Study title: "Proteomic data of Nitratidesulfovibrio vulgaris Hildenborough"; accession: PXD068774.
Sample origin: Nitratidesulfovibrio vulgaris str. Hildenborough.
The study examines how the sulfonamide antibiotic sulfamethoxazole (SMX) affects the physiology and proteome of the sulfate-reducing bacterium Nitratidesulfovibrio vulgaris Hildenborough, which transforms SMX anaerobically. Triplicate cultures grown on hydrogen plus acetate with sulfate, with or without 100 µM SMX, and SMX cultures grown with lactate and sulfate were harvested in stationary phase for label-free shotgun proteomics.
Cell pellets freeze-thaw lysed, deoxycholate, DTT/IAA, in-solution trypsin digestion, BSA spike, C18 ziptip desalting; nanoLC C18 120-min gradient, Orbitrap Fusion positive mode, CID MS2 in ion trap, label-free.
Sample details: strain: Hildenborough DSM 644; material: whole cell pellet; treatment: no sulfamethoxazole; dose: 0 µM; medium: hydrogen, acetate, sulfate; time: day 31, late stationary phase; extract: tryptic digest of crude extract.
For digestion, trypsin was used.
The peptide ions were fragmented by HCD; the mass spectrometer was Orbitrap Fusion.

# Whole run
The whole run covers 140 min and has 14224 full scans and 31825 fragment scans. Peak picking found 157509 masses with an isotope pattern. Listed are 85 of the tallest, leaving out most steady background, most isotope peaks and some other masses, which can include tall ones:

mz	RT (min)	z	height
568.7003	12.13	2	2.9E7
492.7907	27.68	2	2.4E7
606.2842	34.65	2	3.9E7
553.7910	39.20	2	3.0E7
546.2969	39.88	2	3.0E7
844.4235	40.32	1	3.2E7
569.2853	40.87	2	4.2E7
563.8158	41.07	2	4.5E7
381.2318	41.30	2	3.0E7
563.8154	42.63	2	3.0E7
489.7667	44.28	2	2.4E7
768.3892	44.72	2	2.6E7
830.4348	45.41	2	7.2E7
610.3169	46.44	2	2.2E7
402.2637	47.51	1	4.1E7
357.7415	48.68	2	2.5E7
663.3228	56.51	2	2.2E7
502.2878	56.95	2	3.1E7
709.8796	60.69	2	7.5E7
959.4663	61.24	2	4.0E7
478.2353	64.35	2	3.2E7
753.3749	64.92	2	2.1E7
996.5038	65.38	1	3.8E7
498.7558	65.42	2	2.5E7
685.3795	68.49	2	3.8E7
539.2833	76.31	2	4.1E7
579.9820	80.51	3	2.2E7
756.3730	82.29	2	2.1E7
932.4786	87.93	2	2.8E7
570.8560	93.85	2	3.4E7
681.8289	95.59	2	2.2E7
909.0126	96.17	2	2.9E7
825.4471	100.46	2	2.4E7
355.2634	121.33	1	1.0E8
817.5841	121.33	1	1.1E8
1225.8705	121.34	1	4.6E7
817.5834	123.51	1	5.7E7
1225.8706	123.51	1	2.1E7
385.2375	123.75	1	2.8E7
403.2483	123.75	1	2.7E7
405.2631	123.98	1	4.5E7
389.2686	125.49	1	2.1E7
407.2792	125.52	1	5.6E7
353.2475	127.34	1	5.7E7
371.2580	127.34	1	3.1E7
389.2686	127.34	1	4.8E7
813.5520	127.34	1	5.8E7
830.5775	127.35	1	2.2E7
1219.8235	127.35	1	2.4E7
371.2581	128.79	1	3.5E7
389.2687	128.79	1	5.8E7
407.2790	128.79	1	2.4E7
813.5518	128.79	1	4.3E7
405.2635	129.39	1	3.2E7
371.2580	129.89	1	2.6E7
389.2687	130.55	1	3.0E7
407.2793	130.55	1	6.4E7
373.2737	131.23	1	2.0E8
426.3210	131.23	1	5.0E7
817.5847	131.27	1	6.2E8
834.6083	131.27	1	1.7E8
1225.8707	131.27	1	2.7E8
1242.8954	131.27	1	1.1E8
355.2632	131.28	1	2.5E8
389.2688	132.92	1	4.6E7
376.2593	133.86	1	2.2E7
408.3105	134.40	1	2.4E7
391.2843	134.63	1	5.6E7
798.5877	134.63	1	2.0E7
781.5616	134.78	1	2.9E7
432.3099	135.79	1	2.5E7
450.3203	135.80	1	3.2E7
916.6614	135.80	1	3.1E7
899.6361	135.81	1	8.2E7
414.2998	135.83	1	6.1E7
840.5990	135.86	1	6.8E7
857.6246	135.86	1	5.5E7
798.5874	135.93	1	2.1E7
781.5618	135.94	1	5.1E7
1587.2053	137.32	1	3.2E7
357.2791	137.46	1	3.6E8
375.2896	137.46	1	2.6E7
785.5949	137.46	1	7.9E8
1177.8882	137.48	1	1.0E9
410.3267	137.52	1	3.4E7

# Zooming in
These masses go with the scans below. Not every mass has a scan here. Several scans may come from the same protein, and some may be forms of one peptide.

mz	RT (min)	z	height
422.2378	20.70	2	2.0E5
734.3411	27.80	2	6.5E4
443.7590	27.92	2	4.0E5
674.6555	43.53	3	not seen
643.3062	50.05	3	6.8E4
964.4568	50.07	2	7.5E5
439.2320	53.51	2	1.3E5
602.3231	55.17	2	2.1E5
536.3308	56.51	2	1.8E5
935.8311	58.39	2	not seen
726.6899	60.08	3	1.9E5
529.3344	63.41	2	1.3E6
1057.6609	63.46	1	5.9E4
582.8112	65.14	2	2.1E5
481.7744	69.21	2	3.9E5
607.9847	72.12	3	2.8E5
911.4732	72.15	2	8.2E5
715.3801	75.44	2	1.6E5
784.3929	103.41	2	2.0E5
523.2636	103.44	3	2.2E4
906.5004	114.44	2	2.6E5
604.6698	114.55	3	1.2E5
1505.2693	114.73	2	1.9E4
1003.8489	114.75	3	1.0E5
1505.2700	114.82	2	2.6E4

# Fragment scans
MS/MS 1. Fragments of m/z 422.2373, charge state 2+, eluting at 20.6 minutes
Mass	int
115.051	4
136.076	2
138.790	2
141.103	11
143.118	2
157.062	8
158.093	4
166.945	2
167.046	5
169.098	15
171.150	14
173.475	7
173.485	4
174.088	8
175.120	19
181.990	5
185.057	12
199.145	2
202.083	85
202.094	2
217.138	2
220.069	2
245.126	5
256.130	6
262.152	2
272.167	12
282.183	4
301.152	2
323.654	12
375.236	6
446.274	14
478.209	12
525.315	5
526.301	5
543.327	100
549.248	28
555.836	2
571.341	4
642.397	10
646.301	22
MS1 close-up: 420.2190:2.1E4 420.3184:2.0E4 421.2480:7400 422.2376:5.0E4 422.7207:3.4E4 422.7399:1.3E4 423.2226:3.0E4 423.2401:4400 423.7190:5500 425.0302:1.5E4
Possible peptides:
#1 SNVPAISR (0.99)
From: Aconitate hydratase A (DVU_1064, Q72D65)
Labelled peaks: 175.120 = y1+ | 262.152 = y2+ | 375.236 = y3+ | 446.274 = y4+ | 543.327 = y5+ | 272.167 = y5++ | 642.397 = y6+ | 202.083 = b2+ | 301.152 = b3+ | 158.093 = y1-NH3+ | 245.126 = y2-NH3+ | 525.315 = y5-H2O+ | 526.301 = y5-NH3+ | 185.057 = b2-NH3+ | 174.088 = a2+ | 141.103 = internal PA-CO | 169.098 = internal PA | 282.183 = internal PAI

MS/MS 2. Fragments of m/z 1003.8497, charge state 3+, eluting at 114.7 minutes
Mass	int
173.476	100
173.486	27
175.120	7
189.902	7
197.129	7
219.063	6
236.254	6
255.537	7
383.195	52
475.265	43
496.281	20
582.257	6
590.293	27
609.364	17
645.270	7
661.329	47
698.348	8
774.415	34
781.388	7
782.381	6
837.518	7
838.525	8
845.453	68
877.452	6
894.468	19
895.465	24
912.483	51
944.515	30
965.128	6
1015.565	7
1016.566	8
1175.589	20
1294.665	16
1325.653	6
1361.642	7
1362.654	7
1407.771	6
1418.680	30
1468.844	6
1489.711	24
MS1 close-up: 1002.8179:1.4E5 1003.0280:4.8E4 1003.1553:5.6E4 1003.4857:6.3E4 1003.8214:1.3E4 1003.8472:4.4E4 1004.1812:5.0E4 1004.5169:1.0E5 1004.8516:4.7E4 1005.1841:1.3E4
Possible peptides:
#1 LEQGGNVTIPVADIIAGGEC(+57.02)AVALADGGSVR (0.99)
From: Aconitate hydratase A (DVU_1064, Q72D65)
Labelled peaks: 175.120 = y1+ | 475.265 = y5+ | 590.293 = y6+ | 661.329 = y7+ | 774.415 = y8+ | 845.453 = y9+ | 944.515 = y10+ | 1015.565 = y11+ | 1175.589 = y12+ | 1361.642 = y14+ | 1418.680 = y15+ | 1489.711 = y16+ | 698.348 = b7+ | 912.483 = b9+ | 1294.665 = b13+ | 1407.771 = b14+ | 582.257 = b6-NH3+ | 781.388 = b8-H2O+ | 782.381 = b8-NH3+ | 894.468 = b9-H2O+ | 895.465 = b9-NH3+ | 197.129 = internal PV | 383.195 = internal PVAD | 496.281 = internal PVADI | 609.364 = internal PVADII | 1016.566 = y11+ M+1 | 1362.654 = y14+ M+1

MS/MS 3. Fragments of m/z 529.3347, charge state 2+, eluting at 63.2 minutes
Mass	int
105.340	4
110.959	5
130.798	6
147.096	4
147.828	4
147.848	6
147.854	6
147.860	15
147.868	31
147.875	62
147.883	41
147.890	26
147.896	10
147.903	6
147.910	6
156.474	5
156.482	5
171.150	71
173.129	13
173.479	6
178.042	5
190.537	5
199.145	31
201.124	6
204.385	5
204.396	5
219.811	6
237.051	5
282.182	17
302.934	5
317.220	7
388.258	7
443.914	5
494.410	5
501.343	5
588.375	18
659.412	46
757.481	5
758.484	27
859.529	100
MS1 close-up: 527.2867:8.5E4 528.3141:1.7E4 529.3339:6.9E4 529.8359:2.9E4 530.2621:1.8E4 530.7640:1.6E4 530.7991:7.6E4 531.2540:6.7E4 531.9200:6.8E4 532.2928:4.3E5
Possible peptides:
#1 VVTVASLAGLK (0.99)
From: Aconitate hydratase A (DVU_1064, Q72D65)
Labelled peaks: 317.220 = y3+ | 388.258 = y4+ | 501.343 = y5+ | 588.375 = y6+ | 659.412 = y7+ | 758.484 = y8+ | 859.529 = y9+ | 199.145 = b2+ | 282.182 = b3-H2O+ | 171.150 = a2+ | 173.129 = internal VT-CO | 201.124 = internal VT

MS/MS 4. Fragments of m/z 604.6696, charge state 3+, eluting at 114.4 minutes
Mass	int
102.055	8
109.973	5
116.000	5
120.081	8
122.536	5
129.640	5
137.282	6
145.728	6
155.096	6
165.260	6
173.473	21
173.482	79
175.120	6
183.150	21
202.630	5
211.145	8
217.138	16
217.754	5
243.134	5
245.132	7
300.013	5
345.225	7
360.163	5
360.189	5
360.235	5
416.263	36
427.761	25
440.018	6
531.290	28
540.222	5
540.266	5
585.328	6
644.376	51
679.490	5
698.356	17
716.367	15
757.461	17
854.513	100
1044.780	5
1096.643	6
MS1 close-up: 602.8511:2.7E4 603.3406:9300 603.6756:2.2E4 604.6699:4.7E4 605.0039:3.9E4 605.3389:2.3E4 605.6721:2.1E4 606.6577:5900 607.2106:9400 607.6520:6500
Possible peptides:
#1 MLATEGLLEPLLDAGIR (0.99)
From: Aconitate hydratase A (DVU_1064, Q72D65)
Labelled peaks: 175.120 = y1+ | 345.225 = y3+ | 416.263 = y4+ | 531.290 = y5+ | 644.376 = y6+ | 757.461 = y7+ | 854.513 = y8+ | 427.761 = y8++ | 1096.643 = y10+ | 245.132 = b2+ | 716.367 = b7+ | 698.356 = b7-H2O+ | 217.138 = a2+ | 183.150 = internal PL-CO | 211.145 = internal PL | 243.134 = internal LE | 102.055 = E immonium

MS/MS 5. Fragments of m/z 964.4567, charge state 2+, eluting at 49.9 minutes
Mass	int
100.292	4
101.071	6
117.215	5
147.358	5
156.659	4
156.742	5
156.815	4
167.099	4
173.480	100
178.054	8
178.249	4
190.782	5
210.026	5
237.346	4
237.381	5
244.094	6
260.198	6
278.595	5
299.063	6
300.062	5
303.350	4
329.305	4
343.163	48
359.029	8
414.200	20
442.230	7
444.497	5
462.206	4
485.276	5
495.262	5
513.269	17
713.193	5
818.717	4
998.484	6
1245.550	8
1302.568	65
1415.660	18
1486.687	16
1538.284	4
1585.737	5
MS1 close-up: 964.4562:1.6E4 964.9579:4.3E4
Possible peptides:
#1 VDQVAIGSC(+57.02)TNSSYADLK (0.90)
From: Aconitate hydratase A (DVU_1064, Q72D65)
Labelled peaks: 260.198 = y2+ | 998.484 = y9+ | 1245.550 = y11+ | 1302.568 = y12+ | 1415.660 = y13+ | 1486.687 = y14+ | 343.163 = b3+ | 442.230 = b4+ | 513.269 = b5+ | 495.262 = b5-H2O+ | 485.276 = a5+ | 244.094 = internal DQ | 414.200 = internal DQVA | 101.071 = Q immonium

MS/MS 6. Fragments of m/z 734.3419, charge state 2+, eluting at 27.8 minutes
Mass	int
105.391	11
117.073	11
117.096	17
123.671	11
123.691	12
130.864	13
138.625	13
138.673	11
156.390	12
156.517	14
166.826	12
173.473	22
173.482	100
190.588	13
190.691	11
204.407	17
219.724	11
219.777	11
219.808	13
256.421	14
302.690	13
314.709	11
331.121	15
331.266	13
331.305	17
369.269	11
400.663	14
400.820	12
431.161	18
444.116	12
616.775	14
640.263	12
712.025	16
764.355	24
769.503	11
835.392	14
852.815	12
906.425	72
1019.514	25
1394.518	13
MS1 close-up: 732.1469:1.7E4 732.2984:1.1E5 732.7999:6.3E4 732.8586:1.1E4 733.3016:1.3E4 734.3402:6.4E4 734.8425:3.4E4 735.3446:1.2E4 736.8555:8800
Possible peptides:
#1 SEMTIAAGADSSTAR (0.90)
From: Nickel transport protein (DVU_0948, Q72DI1)
Labelled peaks: 764.355 = y8+ | 835.392 = y9+ | 906.425 = y10+ | 1019.514 = y11+ | 431.161 = b4-H2O+

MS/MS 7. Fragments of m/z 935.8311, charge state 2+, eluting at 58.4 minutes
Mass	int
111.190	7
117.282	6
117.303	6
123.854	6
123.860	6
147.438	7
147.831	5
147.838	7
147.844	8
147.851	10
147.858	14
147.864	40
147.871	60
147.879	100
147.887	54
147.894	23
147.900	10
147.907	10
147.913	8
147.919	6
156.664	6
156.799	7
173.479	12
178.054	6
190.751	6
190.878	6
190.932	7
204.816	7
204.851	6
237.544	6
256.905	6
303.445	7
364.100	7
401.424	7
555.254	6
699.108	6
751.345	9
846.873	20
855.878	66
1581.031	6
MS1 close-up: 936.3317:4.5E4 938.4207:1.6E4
Possible peptides: no confident match

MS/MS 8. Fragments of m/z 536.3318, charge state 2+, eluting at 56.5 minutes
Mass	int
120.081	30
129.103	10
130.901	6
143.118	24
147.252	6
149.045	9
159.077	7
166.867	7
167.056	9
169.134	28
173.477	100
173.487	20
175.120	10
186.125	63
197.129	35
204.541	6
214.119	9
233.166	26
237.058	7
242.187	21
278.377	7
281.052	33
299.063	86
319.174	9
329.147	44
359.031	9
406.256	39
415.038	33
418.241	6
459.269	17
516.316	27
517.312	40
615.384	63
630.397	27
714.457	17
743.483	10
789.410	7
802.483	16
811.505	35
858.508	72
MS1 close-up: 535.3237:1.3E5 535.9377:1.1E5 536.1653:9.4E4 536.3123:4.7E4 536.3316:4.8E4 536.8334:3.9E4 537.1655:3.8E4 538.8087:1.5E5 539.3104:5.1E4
Possible peptides:
#1 FLPVVVAQAK (0.90)
From: tRNA-2-methylthio-N(6)-dimethylallyladenosine synthase (miaB, Q72DE5)
Labelled peaks: 516.316 = y5+ | 615.384 = y6+ | 714.457 = y7+ | 811.505 = y8+ | 406.256 = y8++ | 129.103 = y1-H2O+ | 233.166 = a2+ | 120.081 = F immonium

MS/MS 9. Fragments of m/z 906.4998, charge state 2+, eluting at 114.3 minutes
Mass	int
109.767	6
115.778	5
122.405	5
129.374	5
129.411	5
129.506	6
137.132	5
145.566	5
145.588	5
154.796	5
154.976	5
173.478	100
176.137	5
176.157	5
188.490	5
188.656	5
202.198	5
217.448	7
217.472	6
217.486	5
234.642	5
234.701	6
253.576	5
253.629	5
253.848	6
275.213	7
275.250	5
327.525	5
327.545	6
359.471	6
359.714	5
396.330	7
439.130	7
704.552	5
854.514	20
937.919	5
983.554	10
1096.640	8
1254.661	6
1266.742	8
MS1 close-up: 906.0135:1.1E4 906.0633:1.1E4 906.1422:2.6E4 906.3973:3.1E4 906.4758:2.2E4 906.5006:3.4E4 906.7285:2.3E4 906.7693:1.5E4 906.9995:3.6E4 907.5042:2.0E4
Possible peptides:
#1 MLATEGLLEPLLDAGIR (0.90)
From: Aconitate hydratase A (DVU_1064, Q72D65)
Labelled peaks: 854.514 = y8+ | 983.554 = y9+ | 1096.640 = y10+ | 1266.742 = y12+

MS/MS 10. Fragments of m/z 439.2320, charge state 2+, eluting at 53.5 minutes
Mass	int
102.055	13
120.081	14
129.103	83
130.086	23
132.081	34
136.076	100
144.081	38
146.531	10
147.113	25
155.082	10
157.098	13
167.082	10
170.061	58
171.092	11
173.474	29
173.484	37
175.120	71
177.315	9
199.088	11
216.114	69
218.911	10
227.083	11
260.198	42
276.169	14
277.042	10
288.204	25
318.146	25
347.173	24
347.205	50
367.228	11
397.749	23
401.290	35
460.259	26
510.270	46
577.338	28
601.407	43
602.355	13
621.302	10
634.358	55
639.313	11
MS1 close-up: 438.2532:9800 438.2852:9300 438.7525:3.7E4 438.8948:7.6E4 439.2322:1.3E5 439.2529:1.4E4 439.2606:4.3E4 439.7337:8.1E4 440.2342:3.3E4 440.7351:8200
Possible peptides: no reliable match

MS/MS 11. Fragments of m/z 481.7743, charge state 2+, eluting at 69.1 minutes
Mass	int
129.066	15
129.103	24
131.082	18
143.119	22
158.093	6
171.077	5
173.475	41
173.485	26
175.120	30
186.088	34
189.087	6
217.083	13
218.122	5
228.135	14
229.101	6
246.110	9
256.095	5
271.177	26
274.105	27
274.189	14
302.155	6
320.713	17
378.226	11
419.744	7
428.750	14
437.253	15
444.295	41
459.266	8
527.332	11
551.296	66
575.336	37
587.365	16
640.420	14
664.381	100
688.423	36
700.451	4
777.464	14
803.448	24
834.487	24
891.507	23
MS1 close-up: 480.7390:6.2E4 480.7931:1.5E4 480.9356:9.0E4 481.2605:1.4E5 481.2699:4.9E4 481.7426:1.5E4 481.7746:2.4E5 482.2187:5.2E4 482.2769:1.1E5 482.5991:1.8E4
Possible peptides:
#1 AGGLLNYVR (0.99)
From: Aconitate hydratase A (DVU_1064, Q72D65)
Labelled peaks: 175.120 = y1+ | 274.189 = y2+ | 437.253 = y3+ | 551.296 = y4+ | 664.381 = y5+ | 777.464 = y6+ | 834.487 = y7+ | 891.507 = y8+ | 129.066 = b2+ | 186.088 = b3+ | 158.093 = a3+ | 228.135 = internal LN

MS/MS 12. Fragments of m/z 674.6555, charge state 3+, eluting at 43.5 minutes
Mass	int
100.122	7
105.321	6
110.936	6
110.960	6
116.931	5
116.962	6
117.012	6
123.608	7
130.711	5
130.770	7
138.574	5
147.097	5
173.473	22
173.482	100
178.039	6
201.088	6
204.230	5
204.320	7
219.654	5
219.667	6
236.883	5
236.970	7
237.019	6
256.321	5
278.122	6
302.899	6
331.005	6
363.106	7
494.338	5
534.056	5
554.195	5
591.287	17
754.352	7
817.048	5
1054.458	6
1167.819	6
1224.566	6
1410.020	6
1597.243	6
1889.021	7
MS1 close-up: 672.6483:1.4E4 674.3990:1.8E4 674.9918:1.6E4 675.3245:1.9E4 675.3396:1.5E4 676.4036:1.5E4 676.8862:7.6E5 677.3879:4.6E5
Possible peptides:
#1 AEAAAN(+0.98)GVIVAGENYGQGSSR (0.85)
From: Aconitate hydratase A (DVU_1064, Q72D65)
Labelled peaks: 591.287 = y6+ | 754.352 = y7+ | 1054.458 = y10+ | 1224.566 = y12+ | 201.088 = b2+

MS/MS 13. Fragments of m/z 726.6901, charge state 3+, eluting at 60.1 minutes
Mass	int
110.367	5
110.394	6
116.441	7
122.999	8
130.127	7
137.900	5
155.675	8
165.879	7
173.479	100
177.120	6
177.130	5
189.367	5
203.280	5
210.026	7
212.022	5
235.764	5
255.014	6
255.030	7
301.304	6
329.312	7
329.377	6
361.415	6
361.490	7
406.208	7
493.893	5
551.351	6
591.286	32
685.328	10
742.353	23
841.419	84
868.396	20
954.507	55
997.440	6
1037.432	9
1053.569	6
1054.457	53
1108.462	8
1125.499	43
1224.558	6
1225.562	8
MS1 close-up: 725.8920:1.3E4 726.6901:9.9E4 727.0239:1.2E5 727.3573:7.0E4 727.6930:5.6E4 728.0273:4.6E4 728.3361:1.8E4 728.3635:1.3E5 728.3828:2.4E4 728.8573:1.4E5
Compared with scan 12, the neutral mass is about 156.10 Da heavier. Shared peaks include scan 12's y6+, y10+ and y12+.
Possible peptides:
#1 RAEAAAN(+0.98)GVIVAGENYGQGSSR (0.85)
From: Aconitate hydratase A (DVU_1064, Q72D65)
Labelled peaks: 406.208 = y4+ | 591.286 = y6+ | 868.396 = y8+ | 997.440 = y9+ | 1054.457 = y10+ | 1125.499 = y11+ | 1224.558 = y12+ | 685.328 = b7+ | 742.353 = b8+ | 841.419 = b9+ | 954.507 = b10+ | 1053.569 = b11+ | 1037.432 = y10-NH3+ | 1108.462 = y11-NH3+ | 1225.562 = y12+ M+1

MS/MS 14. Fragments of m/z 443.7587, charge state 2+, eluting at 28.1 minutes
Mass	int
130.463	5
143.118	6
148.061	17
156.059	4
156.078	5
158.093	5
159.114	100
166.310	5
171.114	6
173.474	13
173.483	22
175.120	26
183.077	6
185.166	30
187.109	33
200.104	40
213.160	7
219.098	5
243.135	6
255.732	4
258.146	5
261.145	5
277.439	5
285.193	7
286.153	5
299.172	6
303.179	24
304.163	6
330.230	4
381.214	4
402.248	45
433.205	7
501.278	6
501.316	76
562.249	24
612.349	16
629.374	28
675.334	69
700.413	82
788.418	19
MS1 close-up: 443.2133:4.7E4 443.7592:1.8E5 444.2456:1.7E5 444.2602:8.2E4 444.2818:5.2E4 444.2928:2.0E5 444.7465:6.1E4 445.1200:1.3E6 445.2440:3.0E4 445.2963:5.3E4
Possible peptides:
#1 SVAQVVAGR (0.99)
From: Aconitate hydratase A (DVU_1064, Q72D65)
Labelled peaks: 175.120 = y1+ | 303.179 = y3+ | 402.248 = y4+ | 501.316 = y5+ | 629.374 = y6+ | 700.413 = y7+ | 187.109 = b2+ | 258.146 = b3+ | 158.093 = y1-NH3+ | 286.153 = y3-NH3+ | 612.349 = y6-NH3+ | 159.114 = a2+ | 143.118 = internal VA-CO | 171.114 = internal VA | 200.104 = internal AQ | 299.172 = internal VAQ

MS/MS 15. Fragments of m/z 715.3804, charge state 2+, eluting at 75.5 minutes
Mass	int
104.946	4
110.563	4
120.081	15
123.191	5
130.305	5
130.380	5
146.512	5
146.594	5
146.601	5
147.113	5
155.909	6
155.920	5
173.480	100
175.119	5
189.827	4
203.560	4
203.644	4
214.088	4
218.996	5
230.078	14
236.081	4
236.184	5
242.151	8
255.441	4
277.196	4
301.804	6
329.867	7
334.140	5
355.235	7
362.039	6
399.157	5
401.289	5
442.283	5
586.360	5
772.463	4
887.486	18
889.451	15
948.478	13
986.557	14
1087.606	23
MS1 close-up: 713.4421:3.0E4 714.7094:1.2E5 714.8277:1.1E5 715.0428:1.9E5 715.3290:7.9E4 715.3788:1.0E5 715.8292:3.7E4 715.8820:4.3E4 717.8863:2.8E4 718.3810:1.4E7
Possible peptides:
#1 NDLTVDELEIIR (0.99)
From: Aconitate hydratase A (DVU_1064, Q72D65)
Labelled peaks: 175.119 = y1+ | 401.289 = y3+ | 772.463 = y6+ | 887.486 = y7+ | 986.557 = y8+ | 1087.606 = y9+ | 230.078 = b2+
Probably mixed in: AAVILISDGEANVGMDPVTAAK [z=3] - 147.113 = y1+ | 242.151 = b3+ | 355.235 = b4+ | 586.360 = y6+ | 889.451 = y9+

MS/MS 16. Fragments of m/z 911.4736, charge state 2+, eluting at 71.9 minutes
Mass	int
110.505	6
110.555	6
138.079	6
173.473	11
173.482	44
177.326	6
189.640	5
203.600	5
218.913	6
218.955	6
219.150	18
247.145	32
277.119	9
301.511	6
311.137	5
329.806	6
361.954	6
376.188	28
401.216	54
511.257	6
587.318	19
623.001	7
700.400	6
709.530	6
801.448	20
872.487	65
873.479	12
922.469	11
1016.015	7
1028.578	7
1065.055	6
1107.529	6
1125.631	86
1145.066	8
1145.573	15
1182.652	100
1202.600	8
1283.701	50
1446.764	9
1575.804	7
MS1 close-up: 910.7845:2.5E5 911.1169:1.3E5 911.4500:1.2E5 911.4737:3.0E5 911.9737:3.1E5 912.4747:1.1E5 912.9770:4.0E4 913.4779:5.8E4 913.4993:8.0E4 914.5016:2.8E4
Possible peptides:
#1 VFEYTGPGVATLSVPER (0.99)
From: Aconitate hydratase A (DVU_1064, Q72D65)
Labelled peaks: 401.216 = y3+ | 587.318 = y5+ | 700.400 = y6+ | 801.448 = y7+ | 872.487 = y8+ | 1028.578 = y10+ | 1125.631 = y11+ | 1182.652 = y12+ | 1283.701 = y13+ | 1446.764 = y14+ | 1575.804 = y15+ | 247.145 = b2+ | 376.188 = b3+ | 219.150 = a2+ | 277.119 = internal FE

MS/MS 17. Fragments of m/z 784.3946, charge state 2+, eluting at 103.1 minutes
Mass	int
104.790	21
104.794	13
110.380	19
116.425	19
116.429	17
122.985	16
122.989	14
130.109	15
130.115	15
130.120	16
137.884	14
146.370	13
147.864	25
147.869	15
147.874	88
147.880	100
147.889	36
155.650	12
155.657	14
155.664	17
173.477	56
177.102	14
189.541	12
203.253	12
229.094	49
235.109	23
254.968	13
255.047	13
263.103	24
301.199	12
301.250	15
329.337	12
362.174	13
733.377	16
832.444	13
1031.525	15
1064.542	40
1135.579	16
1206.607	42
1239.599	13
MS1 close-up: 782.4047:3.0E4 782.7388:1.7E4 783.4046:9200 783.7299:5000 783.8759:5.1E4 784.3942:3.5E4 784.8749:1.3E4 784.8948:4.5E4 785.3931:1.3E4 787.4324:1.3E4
Possible peptides:
#1 DFVAAEESFLNAVR (0.90)
From: TPR domain protein (DVU_3272, Q726A1)
Labelled peaks: 1064.542 = y9+ | 1135.579 = y10+ | 1206.607 = y11+ | 263.103 = b2+ | 362.174 = b3+ | 235.109 = a2+

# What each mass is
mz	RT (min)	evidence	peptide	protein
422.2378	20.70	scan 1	SNVPAISR	Aconitate hydratase A (Q72D65)
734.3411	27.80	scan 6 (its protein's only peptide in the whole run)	SEMTIAAGADSSTAR	Nickel transport protein (Q72DI1) (rests on one peptide)
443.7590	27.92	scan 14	SVAQVVAGR	Aconitate hydratase A (Q72D65)
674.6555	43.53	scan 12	AEAAAN(+0.98)GVIVAGENYGQGSSR	Aconitate hydratase A (Q72D65)
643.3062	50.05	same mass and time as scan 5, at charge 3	VDQVAIGSC(+57.02)TNSSYADLK	Aconitate hydratase A (Q72D65)
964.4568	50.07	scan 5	VDQVAIGSC(+57.02)TNSSYADLK	Aconitate hydratase A (Q72D65)
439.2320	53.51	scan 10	unknown	-
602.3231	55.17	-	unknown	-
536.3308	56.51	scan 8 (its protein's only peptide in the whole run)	FLPVVVAQAK	miaB (rests on one peptide)
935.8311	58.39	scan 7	unknown	-
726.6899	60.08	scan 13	RAEAAAN(+0.98)GVIVAGENYGQGSSR	Aconitate hydratase A (Q72D65)
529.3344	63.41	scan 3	VVTVASLAGLK	Aconitate hydratase A (Q72D65)
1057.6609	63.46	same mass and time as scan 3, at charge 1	VVTVASLAGLK	Aconitate hydratase A (Q72D65)
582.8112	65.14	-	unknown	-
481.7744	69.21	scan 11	AGGLLNYVR	Aconitate hydratase A (Q72D65)
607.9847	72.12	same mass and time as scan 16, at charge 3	VFEYTGPGVATLSVPER	Aconitate hydratase A (Q72D65)
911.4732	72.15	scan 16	VFEYTGPGVATLSVPER	Aconitate hydratase A (Q72D65)
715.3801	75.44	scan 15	NDLTVDELEIIR	Aconitate hydratase A (Q72D65)
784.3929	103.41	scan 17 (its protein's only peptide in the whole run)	DFVAAEESFLNAVR	TPR domain protein (Q726A1) (rests on one peptide)
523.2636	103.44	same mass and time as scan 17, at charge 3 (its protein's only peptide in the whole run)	DFVAAEESFLNAVR	TPR domain protein (Q726A1) (rests on one peptide)
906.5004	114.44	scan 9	MLATEGLLEPLLDAGIR	Aconitate hydratase A (Q72D65)
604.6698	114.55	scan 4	MLATEGLLEPLLDAGIR	Aconitate hydratase A (Q72D65)
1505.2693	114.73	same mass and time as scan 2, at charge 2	LEQGGNVTIPVADIIAGGEC(+57.02)AVALADGGSVR	Aconitate hydratase A (Q72D65)
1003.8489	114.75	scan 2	LEQGGNVTIPVADIIAGGEC(+57.02)AVALADGGSVR	Aconitate hydratase A (Q72D65)
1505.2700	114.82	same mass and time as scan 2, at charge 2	LEQGGNVTIPVADIIAGGEC(+57.02)AVALADGGSVR	Aconitate hydratase A (Q72D65)

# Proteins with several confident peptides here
- Scans 1, 2, 3, 4, 5, 9, 11, 12, 13, 14, 15 and 16: 11 peptides of Aconitate hydratase A (DVU_1064, Q72D65). These scans cover residues 191-207, 278-315, 335-351, 495-502, 515-536, 583-613 and 616-636 of its 642 residues.